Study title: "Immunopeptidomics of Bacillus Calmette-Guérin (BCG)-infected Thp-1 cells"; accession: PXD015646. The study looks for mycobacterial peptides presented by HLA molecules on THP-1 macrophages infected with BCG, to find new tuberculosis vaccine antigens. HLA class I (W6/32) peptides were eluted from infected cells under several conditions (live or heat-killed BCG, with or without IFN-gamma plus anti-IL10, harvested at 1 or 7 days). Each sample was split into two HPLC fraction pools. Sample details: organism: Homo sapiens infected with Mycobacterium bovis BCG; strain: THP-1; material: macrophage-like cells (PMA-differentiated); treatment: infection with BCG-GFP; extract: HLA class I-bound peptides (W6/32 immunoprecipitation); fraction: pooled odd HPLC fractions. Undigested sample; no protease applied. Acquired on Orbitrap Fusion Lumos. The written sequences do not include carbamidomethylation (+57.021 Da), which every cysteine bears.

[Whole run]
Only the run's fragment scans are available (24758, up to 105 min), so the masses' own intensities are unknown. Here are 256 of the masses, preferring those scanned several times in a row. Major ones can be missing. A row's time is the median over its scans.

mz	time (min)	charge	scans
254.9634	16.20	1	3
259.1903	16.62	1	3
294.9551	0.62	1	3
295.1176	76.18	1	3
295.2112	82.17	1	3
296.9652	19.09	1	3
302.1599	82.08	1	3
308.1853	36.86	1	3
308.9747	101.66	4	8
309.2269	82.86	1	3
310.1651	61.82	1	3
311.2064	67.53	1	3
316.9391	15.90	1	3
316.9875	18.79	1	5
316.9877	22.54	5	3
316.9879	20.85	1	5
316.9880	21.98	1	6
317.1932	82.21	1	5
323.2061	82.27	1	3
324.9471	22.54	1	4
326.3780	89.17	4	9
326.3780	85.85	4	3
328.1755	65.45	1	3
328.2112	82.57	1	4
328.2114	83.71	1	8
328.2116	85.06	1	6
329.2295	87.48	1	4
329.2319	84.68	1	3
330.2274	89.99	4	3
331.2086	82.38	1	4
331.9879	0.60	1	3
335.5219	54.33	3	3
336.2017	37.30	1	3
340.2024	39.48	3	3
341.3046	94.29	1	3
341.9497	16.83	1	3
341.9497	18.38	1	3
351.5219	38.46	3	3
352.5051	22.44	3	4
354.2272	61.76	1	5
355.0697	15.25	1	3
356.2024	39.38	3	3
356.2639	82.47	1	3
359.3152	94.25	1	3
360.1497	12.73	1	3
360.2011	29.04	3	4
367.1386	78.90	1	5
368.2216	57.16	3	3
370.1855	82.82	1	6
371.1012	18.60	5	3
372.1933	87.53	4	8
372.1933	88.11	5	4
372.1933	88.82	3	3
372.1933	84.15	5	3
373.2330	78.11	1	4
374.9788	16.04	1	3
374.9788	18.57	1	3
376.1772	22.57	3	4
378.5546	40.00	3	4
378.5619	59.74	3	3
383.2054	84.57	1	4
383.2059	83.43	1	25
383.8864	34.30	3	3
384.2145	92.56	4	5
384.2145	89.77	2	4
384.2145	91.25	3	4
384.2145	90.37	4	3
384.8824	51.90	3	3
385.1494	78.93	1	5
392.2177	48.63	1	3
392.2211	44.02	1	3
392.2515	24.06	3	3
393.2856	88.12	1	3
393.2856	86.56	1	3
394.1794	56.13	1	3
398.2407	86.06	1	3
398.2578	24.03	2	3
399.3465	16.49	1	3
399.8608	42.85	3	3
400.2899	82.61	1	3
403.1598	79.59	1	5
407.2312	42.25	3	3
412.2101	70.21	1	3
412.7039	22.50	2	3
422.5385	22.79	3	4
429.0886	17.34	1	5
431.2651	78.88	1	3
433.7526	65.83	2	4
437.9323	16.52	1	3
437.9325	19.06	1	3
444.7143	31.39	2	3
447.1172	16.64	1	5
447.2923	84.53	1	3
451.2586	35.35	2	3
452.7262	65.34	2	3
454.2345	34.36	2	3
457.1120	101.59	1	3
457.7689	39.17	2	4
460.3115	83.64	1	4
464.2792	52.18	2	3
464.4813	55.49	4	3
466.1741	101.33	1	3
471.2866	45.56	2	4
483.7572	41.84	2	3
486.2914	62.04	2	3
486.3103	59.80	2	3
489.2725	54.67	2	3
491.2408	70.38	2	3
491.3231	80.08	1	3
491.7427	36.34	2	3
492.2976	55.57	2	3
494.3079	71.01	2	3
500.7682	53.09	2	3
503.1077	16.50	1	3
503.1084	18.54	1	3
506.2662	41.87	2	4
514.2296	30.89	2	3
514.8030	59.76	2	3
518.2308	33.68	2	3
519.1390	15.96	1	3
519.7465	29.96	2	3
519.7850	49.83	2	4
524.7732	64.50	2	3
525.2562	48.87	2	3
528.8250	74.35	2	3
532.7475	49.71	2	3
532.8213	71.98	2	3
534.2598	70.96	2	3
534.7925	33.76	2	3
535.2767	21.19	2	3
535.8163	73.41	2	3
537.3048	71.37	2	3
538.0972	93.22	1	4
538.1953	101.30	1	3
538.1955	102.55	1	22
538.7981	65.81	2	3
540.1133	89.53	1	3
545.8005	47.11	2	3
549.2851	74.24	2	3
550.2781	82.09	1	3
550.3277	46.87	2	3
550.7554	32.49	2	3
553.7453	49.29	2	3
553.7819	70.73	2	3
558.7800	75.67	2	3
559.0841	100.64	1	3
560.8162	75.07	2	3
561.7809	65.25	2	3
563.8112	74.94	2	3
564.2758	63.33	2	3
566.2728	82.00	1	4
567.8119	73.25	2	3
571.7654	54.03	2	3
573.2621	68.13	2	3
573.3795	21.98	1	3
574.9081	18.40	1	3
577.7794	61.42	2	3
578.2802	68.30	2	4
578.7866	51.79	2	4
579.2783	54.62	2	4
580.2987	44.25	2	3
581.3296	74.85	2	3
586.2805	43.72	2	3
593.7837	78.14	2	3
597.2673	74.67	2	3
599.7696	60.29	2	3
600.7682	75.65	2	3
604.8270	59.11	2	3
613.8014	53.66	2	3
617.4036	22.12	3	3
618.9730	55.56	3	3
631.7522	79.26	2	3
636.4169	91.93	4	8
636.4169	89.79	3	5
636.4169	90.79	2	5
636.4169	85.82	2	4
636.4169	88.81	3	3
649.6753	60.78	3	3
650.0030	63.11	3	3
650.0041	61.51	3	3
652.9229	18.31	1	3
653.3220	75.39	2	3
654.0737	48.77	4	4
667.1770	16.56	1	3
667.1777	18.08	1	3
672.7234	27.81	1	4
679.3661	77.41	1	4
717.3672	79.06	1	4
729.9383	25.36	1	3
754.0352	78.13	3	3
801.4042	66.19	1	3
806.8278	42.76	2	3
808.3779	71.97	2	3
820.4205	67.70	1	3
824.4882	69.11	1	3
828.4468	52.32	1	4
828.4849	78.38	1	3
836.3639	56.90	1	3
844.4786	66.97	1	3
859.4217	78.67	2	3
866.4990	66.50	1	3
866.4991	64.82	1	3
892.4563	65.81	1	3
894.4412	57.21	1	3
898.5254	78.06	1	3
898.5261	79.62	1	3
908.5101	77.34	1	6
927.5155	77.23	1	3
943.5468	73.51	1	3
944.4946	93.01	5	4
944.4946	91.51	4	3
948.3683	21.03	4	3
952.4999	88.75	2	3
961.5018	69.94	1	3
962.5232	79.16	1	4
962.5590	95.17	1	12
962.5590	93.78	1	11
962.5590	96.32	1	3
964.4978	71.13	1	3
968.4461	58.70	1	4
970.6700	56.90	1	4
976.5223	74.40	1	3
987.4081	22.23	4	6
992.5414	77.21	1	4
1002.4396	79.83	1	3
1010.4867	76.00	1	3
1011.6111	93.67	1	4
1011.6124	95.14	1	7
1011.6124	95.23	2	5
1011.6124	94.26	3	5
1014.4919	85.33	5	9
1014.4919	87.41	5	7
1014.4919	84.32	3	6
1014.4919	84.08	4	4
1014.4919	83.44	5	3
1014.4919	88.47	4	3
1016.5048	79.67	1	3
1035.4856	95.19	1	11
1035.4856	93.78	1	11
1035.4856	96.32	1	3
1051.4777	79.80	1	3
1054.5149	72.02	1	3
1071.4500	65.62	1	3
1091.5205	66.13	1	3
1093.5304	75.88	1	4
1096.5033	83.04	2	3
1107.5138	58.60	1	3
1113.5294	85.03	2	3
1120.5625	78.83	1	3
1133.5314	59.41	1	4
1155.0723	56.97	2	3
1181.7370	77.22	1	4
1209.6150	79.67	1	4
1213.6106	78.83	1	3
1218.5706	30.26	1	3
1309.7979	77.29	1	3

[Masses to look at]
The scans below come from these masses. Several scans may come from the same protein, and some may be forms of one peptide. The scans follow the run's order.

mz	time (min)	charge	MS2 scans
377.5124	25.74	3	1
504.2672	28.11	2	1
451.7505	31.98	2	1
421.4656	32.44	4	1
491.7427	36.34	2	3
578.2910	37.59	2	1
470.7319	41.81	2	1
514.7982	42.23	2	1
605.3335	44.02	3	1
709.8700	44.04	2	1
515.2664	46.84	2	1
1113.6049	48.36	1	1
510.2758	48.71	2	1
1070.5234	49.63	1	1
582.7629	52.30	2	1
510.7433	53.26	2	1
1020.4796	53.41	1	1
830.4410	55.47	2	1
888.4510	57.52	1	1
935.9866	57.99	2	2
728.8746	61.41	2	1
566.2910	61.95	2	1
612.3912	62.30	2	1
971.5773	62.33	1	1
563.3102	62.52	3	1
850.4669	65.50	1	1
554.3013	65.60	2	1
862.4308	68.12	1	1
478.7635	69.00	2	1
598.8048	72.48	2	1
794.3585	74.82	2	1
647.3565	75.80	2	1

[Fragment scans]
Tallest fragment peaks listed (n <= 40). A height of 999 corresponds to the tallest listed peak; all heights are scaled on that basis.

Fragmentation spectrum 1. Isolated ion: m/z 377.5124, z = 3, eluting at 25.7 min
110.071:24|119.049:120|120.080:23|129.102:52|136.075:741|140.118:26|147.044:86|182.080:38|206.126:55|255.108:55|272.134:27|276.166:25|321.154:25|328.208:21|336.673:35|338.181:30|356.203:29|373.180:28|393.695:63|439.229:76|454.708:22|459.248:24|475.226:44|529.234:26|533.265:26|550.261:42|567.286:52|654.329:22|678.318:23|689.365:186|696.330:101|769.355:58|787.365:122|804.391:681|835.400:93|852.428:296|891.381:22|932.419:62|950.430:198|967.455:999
Peak assignments:
967.455 → y7
136.075 → imm(Y)
852.428 → y6
950.430 → y7-NH3
696.330 → y5
835.400 → y6-NH3
439.229 → y3
932.419 → b7-NH3
567.286 → y4
475.226 → b7(2+)
550.261 → y4-NH3
182.080 → y1
338.181 → y2
272.134 → internal DR
529.234 → internal DREQ
321.154 → y2-NH3
678.318 → y5-H2O
Top candidate: YDREQTRY
Conf.: 99%

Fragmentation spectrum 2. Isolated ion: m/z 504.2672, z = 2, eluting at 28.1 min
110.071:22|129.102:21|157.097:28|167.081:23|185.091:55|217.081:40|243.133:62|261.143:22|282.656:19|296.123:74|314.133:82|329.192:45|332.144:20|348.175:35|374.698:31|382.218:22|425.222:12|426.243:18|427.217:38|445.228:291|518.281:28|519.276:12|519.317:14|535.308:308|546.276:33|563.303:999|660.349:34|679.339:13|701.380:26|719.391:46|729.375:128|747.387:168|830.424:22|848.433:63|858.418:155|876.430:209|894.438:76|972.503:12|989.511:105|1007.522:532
Peak assignments:
563.303 → b5
1007.522 → p
535.308 → a5
445.228 → y4
876.430 → b8
747.387 → b7
858.418 → b8-H2O
729.375 → b7-H2O
314.133 → internal PSE
296.123 → internal PSE-H2O
848.433 → a8
243.133 → y2-H2O
185.091 → internal PS
719.391 → a7
329.192 → b3
217.081 → internal SE
427.217 → y4-H2O
348.175 → y3
660.349 → b6
546.276 → b5-NH3
157.097 → internal PS-CO
167.081 → internal PS-H2O
261.143 → y2
110.071 → imm(H)
426.243 → b4
679.339 → y6
Top candidate: RATPHPSEL
Conf.: 99%

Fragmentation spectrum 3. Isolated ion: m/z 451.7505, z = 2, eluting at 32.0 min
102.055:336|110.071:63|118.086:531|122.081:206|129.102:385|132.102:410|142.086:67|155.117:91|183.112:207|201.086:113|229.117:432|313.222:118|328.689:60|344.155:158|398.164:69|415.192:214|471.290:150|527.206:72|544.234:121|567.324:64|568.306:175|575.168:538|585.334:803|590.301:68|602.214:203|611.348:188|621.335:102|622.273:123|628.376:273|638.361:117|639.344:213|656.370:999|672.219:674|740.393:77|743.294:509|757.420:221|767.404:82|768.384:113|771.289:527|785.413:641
Peak assignments:
656.370 → b7
585.334 → b6
785.413 → b8
118.086 → y1
229.117 → y2-H2O
102.055 → imm(E)
628.376 → a7
757.420 → a8
639.344 → b7-NH3
568.306 → b6-NH3
344.155 → internal AGTN
471.290 → b5
313.222 → b3
638.361 → b7-H2O
768.384 → b8-NH3
201.086 → internal AE
767.404 → b8-H2O
567.324 → b6-H2O
328.689 → b7(2+)
Top candidate: KIAGTNAEV
Conf.: 99%

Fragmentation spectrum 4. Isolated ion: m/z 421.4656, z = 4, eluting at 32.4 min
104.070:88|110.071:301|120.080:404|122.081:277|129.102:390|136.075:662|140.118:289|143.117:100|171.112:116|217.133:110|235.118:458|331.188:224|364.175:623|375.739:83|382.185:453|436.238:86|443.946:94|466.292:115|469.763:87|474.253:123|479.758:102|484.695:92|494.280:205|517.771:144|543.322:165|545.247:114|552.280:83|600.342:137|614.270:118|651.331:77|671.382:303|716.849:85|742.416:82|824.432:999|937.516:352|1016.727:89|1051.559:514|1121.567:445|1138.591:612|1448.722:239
Peak assignments:
824.432 → y6
136.075 → imm(Y)
364.175 → b3-H2O
1138.591 → y9
1051.559 → y8
235.118 → b2
382.185 → b3
1121.567 → y9-NH3
120.080 → imm(F)
937.516 → y7
110.071 → imm(H)
1448.722 → y11
494.280 → y3
517.771 → y8-NH3(2+)
614.270 → b5-H2O
545.247 → b4
651.331 → y10(2+)
Top candidate: HPFYSNISKDRRY
Conf.: 99%

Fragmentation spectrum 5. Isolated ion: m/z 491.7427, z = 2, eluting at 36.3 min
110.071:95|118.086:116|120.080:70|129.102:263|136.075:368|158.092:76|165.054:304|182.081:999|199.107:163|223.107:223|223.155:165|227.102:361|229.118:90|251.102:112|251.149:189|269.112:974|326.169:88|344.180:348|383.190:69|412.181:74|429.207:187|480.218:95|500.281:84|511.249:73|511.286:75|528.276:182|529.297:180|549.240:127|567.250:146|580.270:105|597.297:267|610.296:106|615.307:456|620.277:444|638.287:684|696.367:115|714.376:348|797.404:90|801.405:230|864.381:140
Peak assignments:
182.081 → y1
269.112 → y2
615.307 → b6
136.075 → imm(Y)
714.376 → b7
597.297 → b6-H2O
801.405 → b8
429.207 → b4
528.276 → b5
696.367 → b7-H2O
251.102 → y2-H2O
797.404 → y7
500.281 → a5
158.092 → a2
412.181 → b4-NH3
511.249 → b5-NH3
Top candidate: NAKDVSVSY
Conf.: 90%

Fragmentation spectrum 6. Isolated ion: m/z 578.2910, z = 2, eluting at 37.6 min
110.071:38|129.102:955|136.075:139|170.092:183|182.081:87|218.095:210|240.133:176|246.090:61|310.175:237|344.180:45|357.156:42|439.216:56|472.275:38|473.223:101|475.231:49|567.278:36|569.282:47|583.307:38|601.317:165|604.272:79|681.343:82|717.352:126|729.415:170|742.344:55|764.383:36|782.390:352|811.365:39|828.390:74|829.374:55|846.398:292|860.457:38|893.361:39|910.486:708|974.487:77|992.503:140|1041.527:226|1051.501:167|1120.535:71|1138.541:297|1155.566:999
Peak assignments:
1155.566 → p
910.486 → y7
782.390 → y6
846.398 → b7
310.175 → y2
1041.527 → y8
218.095 → a2
136.075 → imm(Y)
717.352 → b6
473.223 → internal TELE
182.081 → y1
681.343 → y5
604.272 → b5
974.487 → b8
828.390 → b7-H2O
246.090 → b2
439.216 → y3
829.374 → b7-NH3
475.231 → b4
569.282 → p-H2O(2+)
344.180 → internal TEL
357.156 → b3-NH3
472.275 → internal KTEL
764.383 → y6-H2O
Top candidate: NMKTELEKY
Conf.: 99%

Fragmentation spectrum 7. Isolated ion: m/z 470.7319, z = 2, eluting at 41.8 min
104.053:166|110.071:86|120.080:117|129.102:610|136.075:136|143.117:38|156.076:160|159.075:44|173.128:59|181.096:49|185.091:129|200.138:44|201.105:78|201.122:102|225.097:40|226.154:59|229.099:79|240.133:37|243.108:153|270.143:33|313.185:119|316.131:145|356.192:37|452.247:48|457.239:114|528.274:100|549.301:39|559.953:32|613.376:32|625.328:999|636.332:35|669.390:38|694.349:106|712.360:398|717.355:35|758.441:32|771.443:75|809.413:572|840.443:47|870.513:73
Peak assignments:
625.328 → y6
809.413 → y8
712.360 → y7
104.053 → imm(M)
156.076 → y1
243.108 → y2
316.131 → b3
185.091 → internal PS
457.239 → y4
694.349 → y7-H2O
201.122 → internal LS
528.274 → y5
110.071 → imm(H)
229.099 → b2
201.105 → a2
173.128 → internal LS-CO
225.097 → y2-H2O
356.192 → y3
270.143 → internal PAT
Top candidate: MPSPATLSH
Conf.: 99%

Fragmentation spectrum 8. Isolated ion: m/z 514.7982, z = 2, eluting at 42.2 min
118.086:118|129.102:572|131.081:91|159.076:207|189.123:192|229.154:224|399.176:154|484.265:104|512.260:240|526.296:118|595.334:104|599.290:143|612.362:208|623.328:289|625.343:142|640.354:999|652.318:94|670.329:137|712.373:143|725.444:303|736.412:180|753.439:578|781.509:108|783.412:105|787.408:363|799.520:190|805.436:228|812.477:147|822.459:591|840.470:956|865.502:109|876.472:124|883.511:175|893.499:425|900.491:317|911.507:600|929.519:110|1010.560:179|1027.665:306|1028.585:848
Peak assignments:
640.354 → b5
840.470 → b7
1028.585 → p
911.507 → b8
822.459 → b7-H2O
753.439 → b6
893.499 → b8-H2O
787.408 → y7
900.491 → y8
725.444 → a6
623.328 → b5-NH3
512.260 → internal LFNH
612.362 → a5
159.076 → internal SA
189.123 → y2
736.412 → b6-NH3
883.511 → a8
399.176 → internal FNH
812.477 → a7
526.296 → y5
118.086 → y1
131.081 → internal SA-CO
Top candidate: KLFNHLSAV
Conf.: 99%

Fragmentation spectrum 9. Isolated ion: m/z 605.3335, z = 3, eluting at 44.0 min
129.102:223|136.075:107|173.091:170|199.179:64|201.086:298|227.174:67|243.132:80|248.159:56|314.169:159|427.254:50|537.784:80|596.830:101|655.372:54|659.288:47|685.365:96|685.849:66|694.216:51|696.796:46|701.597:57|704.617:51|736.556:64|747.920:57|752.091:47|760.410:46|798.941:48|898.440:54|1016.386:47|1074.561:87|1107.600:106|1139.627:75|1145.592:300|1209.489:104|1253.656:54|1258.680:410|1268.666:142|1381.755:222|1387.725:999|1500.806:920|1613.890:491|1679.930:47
Peak assignments:
1387.725 → y13
1500.806 → y14
1613.890 → y15
1258.680 → y12
1145.592 → y11
201.086 → b2
173.091 → a2
314.169 → b3
685.365 → y13-H2O(2+)
1074.561 → y10
537.784 → y10(2+)
243.132 → internal EI
227.174 → internal IL
685.849 → y13-NH3(2+)
199.179 → internal IL-CO
248.159 → y2
427.254 → b4
798.941 → y15-NH3(2+)
Top candidate: AEILELAGNAARDNKKT
Conf.: 90%

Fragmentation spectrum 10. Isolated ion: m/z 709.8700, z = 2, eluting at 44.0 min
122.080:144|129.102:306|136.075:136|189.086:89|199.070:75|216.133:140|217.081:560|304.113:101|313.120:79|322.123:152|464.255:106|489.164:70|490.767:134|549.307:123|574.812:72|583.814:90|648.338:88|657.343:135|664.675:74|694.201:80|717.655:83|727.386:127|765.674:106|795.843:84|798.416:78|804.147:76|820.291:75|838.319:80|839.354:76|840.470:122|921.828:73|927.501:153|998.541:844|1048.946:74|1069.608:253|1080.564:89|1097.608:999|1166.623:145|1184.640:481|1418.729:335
Peak assignments:
1097.608 → b10
998.541 → b9
217.081 → y2-H2O
1184.640 → b11
1418.729 → p
1069.608 → a10
927.501 → b8
322.123 → y3
1166.623 → b11-H2O
216.133 → b2
657.343 → b12(2+)
490.767 → b9-H2O(2+)
727.386 → b6
549.307 → b10(2+)
840.470 → b7
464.255 → b8(2+)
304.113 → y3-H2O
583.814 → b11-H2O(2+)
648.338 → b12-H2O(2+)
Top candidate: SKLFNHLSAVSES
Conf.: 98%

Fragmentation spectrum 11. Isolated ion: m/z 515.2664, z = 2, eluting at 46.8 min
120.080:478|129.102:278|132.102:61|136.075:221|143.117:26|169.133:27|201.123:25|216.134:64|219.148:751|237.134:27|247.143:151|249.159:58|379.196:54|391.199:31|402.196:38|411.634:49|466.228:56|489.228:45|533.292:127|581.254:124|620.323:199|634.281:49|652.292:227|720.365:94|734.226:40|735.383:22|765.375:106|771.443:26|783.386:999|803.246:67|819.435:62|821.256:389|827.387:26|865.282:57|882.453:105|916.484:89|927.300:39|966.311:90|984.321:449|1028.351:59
Peak assignments:
783.386 → y7
219.148 → a2
120.080 → imm(F)
136.075 → imm(Y)
620.323 → y6
247.143 → b2
533.292 → y5
765.375 → y7-H2O
882.453 → y8
216.134 → internal SK
132.102 → y1
466.228 → internal YSKS
379.196 → internal YSK
402.196 → internal KSDA
827.387 → b7
Top candidate: FVYSKSDAL
Conf.: 99%

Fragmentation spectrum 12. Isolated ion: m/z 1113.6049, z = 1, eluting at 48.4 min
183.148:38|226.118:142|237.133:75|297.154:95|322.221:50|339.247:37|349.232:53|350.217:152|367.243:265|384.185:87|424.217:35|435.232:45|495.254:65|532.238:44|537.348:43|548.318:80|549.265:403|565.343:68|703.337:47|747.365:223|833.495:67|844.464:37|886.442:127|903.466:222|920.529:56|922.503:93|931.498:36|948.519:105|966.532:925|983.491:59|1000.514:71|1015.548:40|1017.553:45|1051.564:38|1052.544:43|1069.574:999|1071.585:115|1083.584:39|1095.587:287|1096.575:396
Peak assignments:
549.265 → y5
1096.575 → p-NH3
1095.587 → p-H2O
367.243 → b3
747.365 → y7
903.466 → y8
226.118 → internal PQ
886.442 → y8-NH3
948.519 → b9
297.154 → internal PQA
384.185 → internal PQAS
548.318 → b5-NH3
1000.514 → y9
565.343 → b5
495.254 → internal PTPQA
983.491 → y9-NH3
920.529 → a9
532.238 → y5-NH3
537.348 → a5
183.148 → a2
339.247 → a3
844.464 → b8-NH3
931.498 → b9-NH3
424.217 → internal PTPQ
Top candidate: LPRPTPQASF
Conf.: 99%

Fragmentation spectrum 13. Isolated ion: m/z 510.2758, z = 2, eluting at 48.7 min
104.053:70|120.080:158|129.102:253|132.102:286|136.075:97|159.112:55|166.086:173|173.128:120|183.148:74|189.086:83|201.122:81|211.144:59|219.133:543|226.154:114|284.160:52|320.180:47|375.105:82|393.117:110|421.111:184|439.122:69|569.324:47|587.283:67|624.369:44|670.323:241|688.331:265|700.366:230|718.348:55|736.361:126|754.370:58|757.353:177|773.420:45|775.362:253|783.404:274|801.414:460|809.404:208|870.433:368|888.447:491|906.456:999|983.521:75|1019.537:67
Peak assignments:
906.456 → y8
219.133 → y2
888.447 → b8
801.414 → b7
870.433 → b8-H2O
132.102 → y1
783.404 → b7-H2O
688.331 → internal PKTEMT
700.366 → b6
809.404 → y7
226.154 → internal PK
189.086 → internal TS
201.122 → y2-H2O
183.148 → a2
104.053 → imm(M)
1019.537 → p
587.283 → internal PKTEM
211.144 → b2
569.324 → b5
320.180 → y3
773.420 → a7
Top candidate: LPKTEMTSL
Conf.: 99%

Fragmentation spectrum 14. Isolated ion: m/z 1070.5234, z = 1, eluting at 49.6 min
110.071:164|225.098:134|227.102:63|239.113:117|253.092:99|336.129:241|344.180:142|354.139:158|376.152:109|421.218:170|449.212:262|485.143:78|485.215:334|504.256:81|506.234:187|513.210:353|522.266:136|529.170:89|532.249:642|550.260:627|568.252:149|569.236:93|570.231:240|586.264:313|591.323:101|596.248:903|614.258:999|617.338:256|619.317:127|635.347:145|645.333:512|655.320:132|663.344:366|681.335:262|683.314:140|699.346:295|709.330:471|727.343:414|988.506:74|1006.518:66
Peak assignments:
614.258 → b5
596.248 → b5-H2O
550.260 → b5-CH4SO
709.330 → b6-H2O
727.343 → b6
663.344 → b6-CH4SO
513.210 → b4
485.215 → a4
586.264 → a5
699.346 → a6
449.212 → b4-CH4SO
336.129 → internal DHT-H2O
110.071 → imm(H)
354.139 → internal DHT
344.180 → y3
376.152 → b3
1006.518 → p-CH4SO
Top candidate: LM(ox)DHTIPEV
Conf.: 98%

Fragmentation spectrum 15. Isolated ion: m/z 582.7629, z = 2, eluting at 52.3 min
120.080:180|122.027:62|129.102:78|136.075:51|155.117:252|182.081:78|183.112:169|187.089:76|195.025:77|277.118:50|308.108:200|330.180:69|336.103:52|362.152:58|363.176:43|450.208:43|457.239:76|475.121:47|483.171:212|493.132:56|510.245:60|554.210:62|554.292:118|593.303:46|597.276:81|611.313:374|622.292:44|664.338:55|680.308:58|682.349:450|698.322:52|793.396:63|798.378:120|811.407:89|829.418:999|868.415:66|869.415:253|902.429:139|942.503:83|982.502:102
Peak assignments: -
Top candidate: not identified

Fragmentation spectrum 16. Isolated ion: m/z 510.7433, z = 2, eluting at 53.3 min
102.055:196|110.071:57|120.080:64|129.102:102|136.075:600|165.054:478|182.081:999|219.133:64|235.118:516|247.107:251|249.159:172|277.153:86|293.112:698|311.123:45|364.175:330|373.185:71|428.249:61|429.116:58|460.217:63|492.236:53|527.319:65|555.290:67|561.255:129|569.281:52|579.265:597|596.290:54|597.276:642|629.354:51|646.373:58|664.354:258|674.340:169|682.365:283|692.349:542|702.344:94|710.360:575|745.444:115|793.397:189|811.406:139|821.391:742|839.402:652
Peak assignments:
182.081 → y1
821.391 → b8-H2O
293.112 → y2-H2O
839.402 → b8
597.276 → b6
136.075 → imm(Y)
579.265 → b6-H2O
710.360 → b7
692.349 → b7-H2O
235.118 → b2
364.175 → b3-H2O
682.365 → a7
102.055 → imm(E)
811.406 → a8
373.185 → internal PFGA
120.080 → imm(F)
460.217 → internal PFGAS
110.071 → imm(H)
492.236 → b5-H2O
569.281 → a6
311.123 → y2
Top candidate: HPFGASIEY
Conf.: 98%

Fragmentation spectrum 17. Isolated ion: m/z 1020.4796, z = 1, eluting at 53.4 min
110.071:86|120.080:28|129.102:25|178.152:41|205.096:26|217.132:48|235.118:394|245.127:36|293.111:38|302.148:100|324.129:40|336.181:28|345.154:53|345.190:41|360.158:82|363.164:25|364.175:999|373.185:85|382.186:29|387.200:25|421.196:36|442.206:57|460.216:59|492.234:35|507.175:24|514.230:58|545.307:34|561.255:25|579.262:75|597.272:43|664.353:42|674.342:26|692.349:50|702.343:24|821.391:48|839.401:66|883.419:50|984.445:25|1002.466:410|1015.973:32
The same neutral mass as scan 16, in a different charge state and at about the same time. Shared peaks include scan 16's b2, b6 and b8.
Peak assignments:
1002.466 → p-H2O
235.118 → b2
302.148 → internal PFG
110.071 → imm(H)
373.185 → internal PFGA
579.262 → b6-H2O
839.401 → b8
460.216 → internal PFGAS
883.419 → y8
692.349 → b7-H2O
821.391 → b8-H2O
597.272 → b6
293.111 → y2-H2O
421.196 → b4-H2O
492.234 → b5-H2O
382.186 → b3
120.080 → imm(F)
363.164 → internal FGAS
Top candidate: HPFGASIEY
Conf.: 99%

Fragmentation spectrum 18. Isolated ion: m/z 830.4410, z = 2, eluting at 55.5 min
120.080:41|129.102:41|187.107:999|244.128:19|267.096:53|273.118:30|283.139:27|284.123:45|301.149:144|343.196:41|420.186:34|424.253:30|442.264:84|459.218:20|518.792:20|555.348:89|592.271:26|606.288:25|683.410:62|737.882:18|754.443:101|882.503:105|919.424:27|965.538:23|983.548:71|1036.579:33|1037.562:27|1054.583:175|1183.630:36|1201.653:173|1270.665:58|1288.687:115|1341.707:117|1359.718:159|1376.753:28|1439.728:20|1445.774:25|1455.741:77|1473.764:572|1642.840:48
Peak assignments:
187.107 → y2
1473.764 → b14
1054.583 → b10
1201.653 → b11
1359.718 → b13
301.149 → y3
1341.707 → b13-H2O
1288.687 → b12
882.503 → b8
754.443 → b7
555.348 → b5
442.264 → b4
1455.741 → b14-H2O
983.548 → b9
683.410 → b6
1270.665 → b12-H2O
284.123 → y3-NH3
120.080 → imm(F)
343.196 → b3
420.186 → internal FSAN
1036.579 → b10-H2O
424.253 → b4-H2O
273.118 → internal SAN
1037.562 → b10-NH3
283.139 → y3-H2O
606.288 → y6
1445.774 → y14
965.538 → b9-H2O
459.218 → y5
518.792 → b10-H2O(2+)
244.128 → internal DK
Top candidate: VDKVIQAQTAFSANPA
Conf.: 99%

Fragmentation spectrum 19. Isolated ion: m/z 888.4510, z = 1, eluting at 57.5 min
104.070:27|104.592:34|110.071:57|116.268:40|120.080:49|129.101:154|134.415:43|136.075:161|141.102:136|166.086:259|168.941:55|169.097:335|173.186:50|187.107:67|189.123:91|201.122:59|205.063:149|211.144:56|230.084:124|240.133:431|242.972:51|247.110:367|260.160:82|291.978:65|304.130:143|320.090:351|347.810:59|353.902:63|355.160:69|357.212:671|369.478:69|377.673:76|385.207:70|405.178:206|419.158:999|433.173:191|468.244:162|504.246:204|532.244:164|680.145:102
Peak assignments:
419.158 → b4
357.212 → y4
240.133 → b3-CH4SO
247.110 → b2
320.090 → internal M(ox)GD
504.246 → a5
433.173 → internal M(ox)GDI
532.244 → b5
468.244 → b5-CH4SO
304.130 → b3
189.123 → y2
260.160 → y3
355.160 → b4-CH4SO
Top candidate: VM(ox)GDIPAAV
Conf.: 99%

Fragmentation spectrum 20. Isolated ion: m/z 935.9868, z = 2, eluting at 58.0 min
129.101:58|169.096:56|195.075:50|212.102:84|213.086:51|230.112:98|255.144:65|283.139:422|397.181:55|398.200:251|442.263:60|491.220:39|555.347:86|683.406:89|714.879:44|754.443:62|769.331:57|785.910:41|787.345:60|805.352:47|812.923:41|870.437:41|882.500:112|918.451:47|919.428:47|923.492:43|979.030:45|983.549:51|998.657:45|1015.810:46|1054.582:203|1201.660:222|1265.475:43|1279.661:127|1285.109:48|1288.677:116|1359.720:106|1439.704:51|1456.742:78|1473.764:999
Compared with scan 18, the neutral mass is about 211.09 Da heavier. Recurring here: that scan's b7, b8, b9, b10, b11, b12, b13 and b14. Shifted by that mass: that scan's y2 to 398.200 (y4 here).
Peak assignments:
1473.764 → b14
283.139 → y3-H2O
398.200 → y4
1201.660 → b11
1054.582 → b10
1288.677 → b12
882.500 → b8
1359.720 → b13
230.112 → y2
683.406 → b6
555.347 → b5
212.102 → y2-H2O
1456.742 → b14-NH3
754.443 → b7
442.263 → b4
169.096 → internal PA
397.181 → internal NPAN
983.549 → b9
213.086 → y2-NH3
785.910 → b15(2+)
812.923 → b16-NH3(2+)
Top candidate: VDKVIQAQTAFSANPANP
Conf.: 99%

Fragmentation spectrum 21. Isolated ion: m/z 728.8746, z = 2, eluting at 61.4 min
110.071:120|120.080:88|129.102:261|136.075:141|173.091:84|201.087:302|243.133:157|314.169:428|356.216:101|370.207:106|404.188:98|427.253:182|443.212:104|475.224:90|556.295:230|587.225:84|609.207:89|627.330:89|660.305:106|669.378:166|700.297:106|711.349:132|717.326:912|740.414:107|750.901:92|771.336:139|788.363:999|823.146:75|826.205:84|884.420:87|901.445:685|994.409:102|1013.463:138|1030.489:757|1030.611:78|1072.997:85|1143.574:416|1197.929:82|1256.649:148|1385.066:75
Against scan 9, the neutral mass is about 357.24 Da lighter. The peaks in common include scan 9's b2, b3 and b4. Shifted by that mass: that scan's y10 to 717.326 (y7 here), y11 to 788.363 (y8 here), y12 to 901.445 (y9 here), y13 to 1030.489 (y10 here), y14 to 1143.574 (y11 here).
Peak assignments:
788.363 → y8
717.326 → y7
1030.489 → y10
901.445 → y9
314.169 → b3
1143.574 → y11
201.087 → b2
556.295 → b5
427.253 → b4
669.378 → b6
243.133 → internal EI
1256.649 → y12
771.336 → y8-NH3
1013.463 → y10-NH3
740.414 → b7
700.297 → y7-NH3
660.305 → y6
356.216 → internal EIL
404.188 → y3
475.224 → y4
884.420 → y9-NH3
173.091 → a2
Top candidate: AEILELAGNAARDN
Conf.: 99%

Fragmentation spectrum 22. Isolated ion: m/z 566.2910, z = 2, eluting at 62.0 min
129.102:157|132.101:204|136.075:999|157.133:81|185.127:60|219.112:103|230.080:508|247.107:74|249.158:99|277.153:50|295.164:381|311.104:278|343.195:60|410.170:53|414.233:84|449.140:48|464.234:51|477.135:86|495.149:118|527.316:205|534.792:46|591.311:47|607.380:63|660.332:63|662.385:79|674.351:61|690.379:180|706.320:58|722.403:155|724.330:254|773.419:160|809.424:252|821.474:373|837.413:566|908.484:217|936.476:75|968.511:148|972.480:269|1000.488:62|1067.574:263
Peak assignments:
136.075 → imm(Y)
837.413 → b7
295.164 → y2
821.474 → y7
311.104 → b2
724.330 → b6
809.424 → a7
132.101 → y1
773.419 → b7-CH4SO
722.403 → y6
968.511 → y8
414.233 → internal VDKA
157.133 → internal AL-CO
936.476 → b8-CH4SO
247.107 → b2-CH4SO
607.380 → y5
660.332 → b6-CH4SO
185.127 → internal AL
343.195 → internal VDK
706.320 → b6-H2O
410.170 → b3
277.153 → y2-H2O
Top candidate: YM(ox)VDKALYL
Conf.: 99%

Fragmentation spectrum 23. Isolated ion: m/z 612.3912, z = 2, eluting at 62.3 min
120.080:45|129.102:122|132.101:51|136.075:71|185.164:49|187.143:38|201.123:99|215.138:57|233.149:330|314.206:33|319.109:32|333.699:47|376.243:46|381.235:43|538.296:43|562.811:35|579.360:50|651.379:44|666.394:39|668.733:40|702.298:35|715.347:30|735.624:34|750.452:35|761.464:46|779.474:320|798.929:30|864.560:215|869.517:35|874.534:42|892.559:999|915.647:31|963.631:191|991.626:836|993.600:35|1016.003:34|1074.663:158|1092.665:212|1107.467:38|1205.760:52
Peak assignments:
892.559 → b8
991.626 → b9
233.149 → y2
779.474 → b7
864.560 → a8
1092.665 → b10
963.631 → a9
1074.663 → b10-H2O
201.123 → internal LS
215.138 → y2-H2O
132.101 → y1
579.360 → b5
333.699 → b6(2+)
761.464 → b7-H2O
381.235 → b7-H2O(2+)
666.394 → b6
314.206 → y3-H2O
Top candidate: KLLSHSLLVTL
Conf.: 99%

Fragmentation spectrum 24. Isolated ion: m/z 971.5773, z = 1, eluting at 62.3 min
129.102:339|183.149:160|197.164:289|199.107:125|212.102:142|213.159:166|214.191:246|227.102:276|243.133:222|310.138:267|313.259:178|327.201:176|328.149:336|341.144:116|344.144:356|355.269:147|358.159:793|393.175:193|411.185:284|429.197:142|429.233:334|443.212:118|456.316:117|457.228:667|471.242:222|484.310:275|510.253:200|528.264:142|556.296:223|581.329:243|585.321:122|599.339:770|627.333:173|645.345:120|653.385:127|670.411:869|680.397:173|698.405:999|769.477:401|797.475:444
Peak assignments:
698.405 → b6
670.411 → a6
358.159 → internal LED
599.339 → b5
457.228 → internal LEDV
797.475 → b7
769.477 → a7
344.144 → internal EDV
484.310 → b4
214.191 → a2
581.329 → b5-H2O
471.242 → internal ILED
680.397 → b6-H2O
355.269 → b3
443.212 → internal EDVV
456.316 → a4
Top candidate: KILEDVVGV
Conf.: 99%

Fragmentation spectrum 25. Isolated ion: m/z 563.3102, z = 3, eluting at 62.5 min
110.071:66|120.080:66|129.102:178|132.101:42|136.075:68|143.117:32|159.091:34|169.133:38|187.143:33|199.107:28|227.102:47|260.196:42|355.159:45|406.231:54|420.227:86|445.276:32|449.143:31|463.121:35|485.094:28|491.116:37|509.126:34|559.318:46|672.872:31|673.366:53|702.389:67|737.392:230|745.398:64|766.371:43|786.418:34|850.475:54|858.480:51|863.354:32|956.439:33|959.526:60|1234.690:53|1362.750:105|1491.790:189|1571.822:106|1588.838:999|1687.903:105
Peak assignments:
1588.838 → y13
737.392 → y12-H2O(2+)
1491.790 → y12
1571.822 → y13-NH3
1362.750 → y11
1687.903 → p
120.080 → imm(F)
745.398 → y6
959.526 → y8
1234.690 → y10
673.366 → y11-NH3(2+)
858.480 → y7
227.102 → internal PE
559.318 → y5
355.159 → internal PEQ
132.101 → y1
260.196 → y2
169.133 → a2
159.091 → imm(W)
786.418 → y13-NH3(2+)
445.276 → y4
672.872 → y11-H2O(2+)
199.107 → internal PE-CO
Top candidate: VPEQFKTLWNGQKL
Conf.: 99%

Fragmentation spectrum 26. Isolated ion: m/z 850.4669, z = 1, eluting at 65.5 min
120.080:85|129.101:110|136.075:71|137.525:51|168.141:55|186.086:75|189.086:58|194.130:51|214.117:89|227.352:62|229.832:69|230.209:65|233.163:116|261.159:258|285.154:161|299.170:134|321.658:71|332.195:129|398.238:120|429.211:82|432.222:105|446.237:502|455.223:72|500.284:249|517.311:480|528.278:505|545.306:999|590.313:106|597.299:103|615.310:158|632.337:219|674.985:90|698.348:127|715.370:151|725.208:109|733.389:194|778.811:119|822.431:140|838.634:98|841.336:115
Peak assignments:
545.306 → b5
528.278 → b5-NH3
446.237 → b4
517.311 → a5
261.159 → b2
632.337 → b6
733.389 → b7
285.154 → internal ANV
615.310 → b6-NH3
715.370 → b7-H2O
299.170 → internal LAN
332.195 → b3
398.238 → internal LANV
233.163 → a2
590.313 → y6
214.117 → internal NV
120.080 → imm(F)
429.211 → b4-NH3
186.086 → internal AN
189.086 → internal ST
Top candidate: FLANVSTV
Conf.: 99%

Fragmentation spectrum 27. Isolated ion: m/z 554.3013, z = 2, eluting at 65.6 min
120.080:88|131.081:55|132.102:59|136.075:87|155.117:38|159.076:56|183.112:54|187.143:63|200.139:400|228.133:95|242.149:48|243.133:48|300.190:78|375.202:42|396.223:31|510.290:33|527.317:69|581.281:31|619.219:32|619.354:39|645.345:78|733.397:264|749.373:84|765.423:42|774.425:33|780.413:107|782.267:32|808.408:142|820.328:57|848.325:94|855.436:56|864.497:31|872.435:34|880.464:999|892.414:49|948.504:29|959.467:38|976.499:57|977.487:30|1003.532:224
Peak assignments:
880.464 → y7
200.139 → a2
733.397 → y6
808.408 → b6
780.413 → a6
228.133 → b2
120.080 → imm(F)
136.075 → imm(Y)
645.345 → b5
300.190 → y3
132.102 → y1
976.499 → b8
375.202 → b3
619.354 → y5
959.467 → b8-NH3
581.281 → internal FNRY
948.504 → a8
Top candidate: NLFNRYPAL
Conf.: 99%

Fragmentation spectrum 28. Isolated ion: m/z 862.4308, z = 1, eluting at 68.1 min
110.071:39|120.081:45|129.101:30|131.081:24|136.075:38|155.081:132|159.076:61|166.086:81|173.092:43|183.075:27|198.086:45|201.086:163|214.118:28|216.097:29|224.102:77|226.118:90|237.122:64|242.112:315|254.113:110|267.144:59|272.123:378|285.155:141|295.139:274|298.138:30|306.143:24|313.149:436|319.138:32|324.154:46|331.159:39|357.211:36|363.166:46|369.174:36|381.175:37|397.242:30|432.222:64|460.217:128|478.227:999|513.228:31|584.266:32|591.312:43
Peak assignments:
478.227 → y5
313.149 → internal PGSA
272.123 → b3
242.112 → internal PGS
201.086 → b2
155.081 → internal PG
460.217 → y5-H2O
166.086 → y1
224.102 → internal PGS-H2O
237.122 → y2
159.076 → internal SA
363.166 → y4-H2O
324.154 → y3
120.081 → imm(F)
198.086 → internal GSA-H2O
591.312 → y6
173.092 → a2
381.175 → y4
216.097 → internal GSA
131.081 → internal SA-CO
306.143 → y3-H2O
Top candidate: EAALPGSAF
Conf.: 99%

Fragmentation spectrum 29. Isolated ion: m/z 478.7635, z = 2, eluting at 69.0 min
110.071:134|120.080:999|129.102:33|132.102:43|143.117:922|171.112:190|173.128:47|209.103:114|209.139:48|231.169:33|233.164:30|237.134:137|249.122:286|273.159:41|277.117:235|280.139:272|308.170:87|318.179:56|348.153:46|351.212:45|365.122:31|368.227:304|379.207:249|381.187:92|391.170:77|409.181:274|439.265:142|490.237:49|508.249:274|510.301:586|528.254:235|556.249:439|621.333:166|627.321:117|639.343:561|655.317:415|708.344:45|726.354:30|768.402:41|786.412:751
Peak assignments:
120.080 → imm(F)
143.117 → a2
786.412 → y7
510.301 → y5
639.343 → y6
368.227 → y3
249.122 → internal FE-CO
409.181 → internal EAAH
280.139 → internal AAH
379.207 → internal AAHV
277.117 → internal FE
171.112 → b2
621.333 → y6-H2O
439.265 → y4
237.134 → internal HV
110.071 → imm(H)
209.103 → internal AH
308.170 → internal AHV
318.179 → b3
209.139 → internal HV-CO
348.153 → internal FEA
708.344 → b7-H2O
132.102 → y1
768.402 → y7-H2O
231.169 → y2
726.354 → b7
Top candidate: GLFEAAHVL
Conf.: 99%

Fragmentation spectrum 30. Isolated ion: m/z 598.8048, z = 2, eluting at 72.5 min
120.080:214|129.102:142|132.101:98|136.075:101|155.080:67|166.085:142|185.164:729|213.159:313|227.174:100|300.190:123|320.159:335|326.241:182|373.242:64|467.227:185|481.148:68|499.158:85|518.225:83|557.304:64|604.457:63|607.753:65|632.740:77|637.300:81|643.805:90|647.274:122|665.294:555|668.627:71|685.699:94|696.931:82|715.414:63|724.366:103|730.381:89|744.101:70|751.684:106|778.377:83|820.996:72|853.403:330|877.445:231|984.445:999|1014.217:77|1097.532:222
Peak assignments:
984.445 → y8
185.164 → a2
320.159 → y3
853.403 → y7
213.159 → b2
877.445 → b7
1097.532 → y9
120.080 → imm(F)
467.227 → y4
166.085 → y1
724.366 → y6
730.381 → b6
518.225 → internal MEKE
155.080 → internal PG
Top candidate: VLMEKEFPGF
Conf.: 99%

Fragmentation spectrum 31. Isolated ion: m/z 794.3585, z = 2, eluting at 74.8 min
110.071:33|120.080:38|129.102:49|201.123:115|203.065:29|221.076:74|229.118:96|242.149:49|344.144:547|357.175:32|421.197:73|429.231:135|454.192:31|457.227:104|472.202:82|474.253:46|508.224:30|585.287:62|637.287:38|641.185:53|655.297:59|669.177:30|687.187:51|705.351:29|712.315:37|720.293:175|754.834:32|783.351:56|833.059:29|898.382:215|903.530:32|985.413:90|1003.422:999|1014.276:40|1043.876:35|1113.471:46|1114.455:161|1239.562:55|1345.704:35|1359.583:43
Peak assignments:
1003.422 → y9
344.144 → b3
720.293 → y7
1114.455 → y10-NH3
429.231 → a4
201.123 → a2
457.227 → b4
229.118 → b2
985.413 → y9-H2O
472.202 → internal DDLQ
221.076 → y2
421.197 → internal PWH
585.287 → b5
655.297 → internal PWHSF
242.149 → internal LQ
1113.471 → y10-H2O
1359.583 → y12
120.080 → imm(F)
712.315 → internal PWHSFG
110.071 → imm(H)
357.175 → internal DLQ
508.224 → internal PWHS
203.065 → y2-H2O
Top candidate: LDDLQPWHSFGADS
Conf.: 99%

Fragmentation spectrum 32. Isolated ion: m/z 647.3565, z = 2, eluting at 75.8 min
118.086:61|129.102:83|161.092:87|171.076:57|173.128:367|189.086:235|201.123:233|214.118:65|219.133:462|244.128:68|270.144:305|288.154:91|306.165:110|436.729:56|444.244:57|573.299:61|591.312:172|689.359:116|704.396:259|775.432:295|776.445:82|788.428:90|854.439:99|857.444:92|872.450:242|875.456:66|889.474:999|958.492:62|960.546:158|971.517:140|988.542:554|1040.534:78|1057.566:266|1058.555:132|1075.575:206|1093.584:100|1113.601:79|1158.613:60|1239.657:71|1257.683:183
Relative to scan 26, this peptide measures about 443.24 Da heavier. Shifted by that mass: scan 26's b2 to 704.396 (b6 here), b3 to 775.432 (b7 here), b4 to 889.474 (b8 here), b5 to 988.542 (b9 here), b6 to 1075.575 (b10 here).
Peak assignments:
889.474 → b8
988.542 → b9
219.133 → y2
173.128 → a2
775.432 → b7
1057.566 → b10-H2O
704.396 → b6
872.450 → b8-NH3
189.086 → internal ST
201.123 → b2
1075.575 → b10
591.312 → b5
960.546 → y9-H2O
971.517 → b9-NH3
1058.555 → b10-NH3
306.165 → y3
1093.584 → y10
288.154 → a3
161.092 → internal ST-CO
244.128 → internal DK
214.118 → internal NV
573.299 → b5-H2O
118.086 → y1
1158.613 → b11-H2O
171.076 → internal ST-H2O
444.244 → b4
436.729 → b8-NH3(2+)
Top candidate: SLDKFLANVSTV
Conf.: 99%

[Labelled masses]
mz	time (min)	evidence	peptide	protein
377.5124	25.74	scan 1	YDREQTRY	IQGAP1
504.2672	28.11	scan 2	RATPHPSEL	SCRIB
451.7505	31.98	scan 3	KIAGTNAEV	GLUL
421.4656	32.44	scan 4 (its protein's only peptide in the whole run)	HPFYSNISKDRRY	PGAM4 (or a close relative) (rests on one peptide)
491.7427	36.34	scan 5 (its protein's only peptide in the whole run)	NAKDVSVSY	SULT1B1 (rests on one peptide)
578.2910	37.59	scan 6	NMKTELEKY	IQGAP1
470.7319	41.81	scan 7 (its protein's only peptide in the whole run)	MPSPATLSH	NFE2L2 (rests on one peptide)
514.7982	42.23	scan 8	KLFNHLSAV	CAP1
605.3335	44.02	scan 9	AEILELAGNAARDNKKT	H2AC7 (or a close relative)
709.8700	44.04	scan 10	SKLFNHLSAVSES	CAP1
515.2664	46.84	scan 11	FVYSKSDAL	DMXL2
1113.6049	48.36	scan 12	LPRPTPQASF	DAB2
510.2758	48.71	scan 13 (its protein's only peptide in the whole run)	LPKTEMTSL	CASP10 (rests on one peptide)
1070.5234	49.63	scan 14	LM(ox)DHTIPEV	SDCBP
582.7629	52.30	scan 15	unknown	-
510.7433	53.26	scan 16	HPFGASIEY	ENOX2
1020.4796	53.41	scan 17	HPFGASIEY	ENOX2
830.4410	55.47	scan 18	VDKVIQAQTAFSANPA	SDCBP
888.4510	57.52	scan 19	VM(ox)GDIPAAV	NASP
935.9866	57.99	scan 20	VDKVIQAQTAFSANPANP	SDCBP
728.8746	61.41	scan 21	AEILELAGNAARDN	H2AC7 (or a close relative)
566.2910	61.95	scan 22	YM(ox)VDKALYL	ENOX2
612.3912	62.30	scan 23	KLLSHSLLVTL	HBA of Bos taurus (or a close relative), a contaminant
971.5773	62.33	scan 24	KILEDVVGV	TPX2
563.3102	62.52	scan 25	VPEQFKTLWNGQKL	CAP1
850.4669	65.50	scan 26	FLANVSTV	HBA of Bos taurus (or a close relative), a contaminant
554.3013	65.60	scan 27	NLFNRYPAL	LCP1
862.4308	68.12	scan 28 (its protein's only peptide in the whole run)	EAALPGSAF	SDK1 (rests on one peptide)
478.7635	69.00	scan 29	GLFEAAHVL	DMXL2 (or a close relative)
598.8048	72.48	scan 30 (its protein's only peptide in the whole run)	VLMEKEFPGF	S100A10 (rests on one peptide)
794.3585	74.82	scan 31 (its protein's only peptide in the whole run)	LDDLQPWHSFGADS	APP (rests on one peptide)
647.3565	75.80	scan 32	SLDKFLANVSTV	HBA of Bos taurus (or a close relative), a contaminant

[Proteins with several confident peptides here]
- Scans 1 and 6: 2 peptides of Ras GTPase-activating-like protein IQGAP1 (IQGAP1, P46940, Homo sapiens). These scans cover residues 96-103 and 184-192 of its 1657 residues.
- Scans 8, 10 and 25: 3 peptides of Adenylyl cyclase-associated protein 1 (CAP1, Q01518, Homo sapiens). These scans cover residues 125-137 and 453-466 of its 475 residues.
- Scans 9 and 21: 2 peptides of Histone H2A type 1-D (H2AC7, P20671, Homo sapiens). These scans cover residues 61-77 of its 130 residues. Each could also come from a close relative.
- Scans 11 and 29: 2 peptides of DmX-like protein 2 (DMXL2, Q8TDJ6, Homo sapiens). These scans cover residues 1146-1154 and 1332-1340 of its 3036 residues. 1 of the peptides could also come from a close relative.
- Scans 14, 18 and 20: 3 peptides of Syntenin-1 (SDCBP, O00560, Homo sapiens). These scans cover residues 12-29 and 290-298 of its 298 residues.
- Scans 16, 17 and 22: 2 peptides of Ecto-NOX disulfide-thiol exchanger 2 (ENOX2, Q16206, Homo sapiens). These scans cover residues 173-181 and 548-556 of its 610 residues.
- Scans 23, 26 and 32: 3 peptides of Hemoglobin subunit alpha (HBA, P01966, Bos taurus), a common contaminant. These scans cover residues 100-110 and 125-136 of its 142 residues.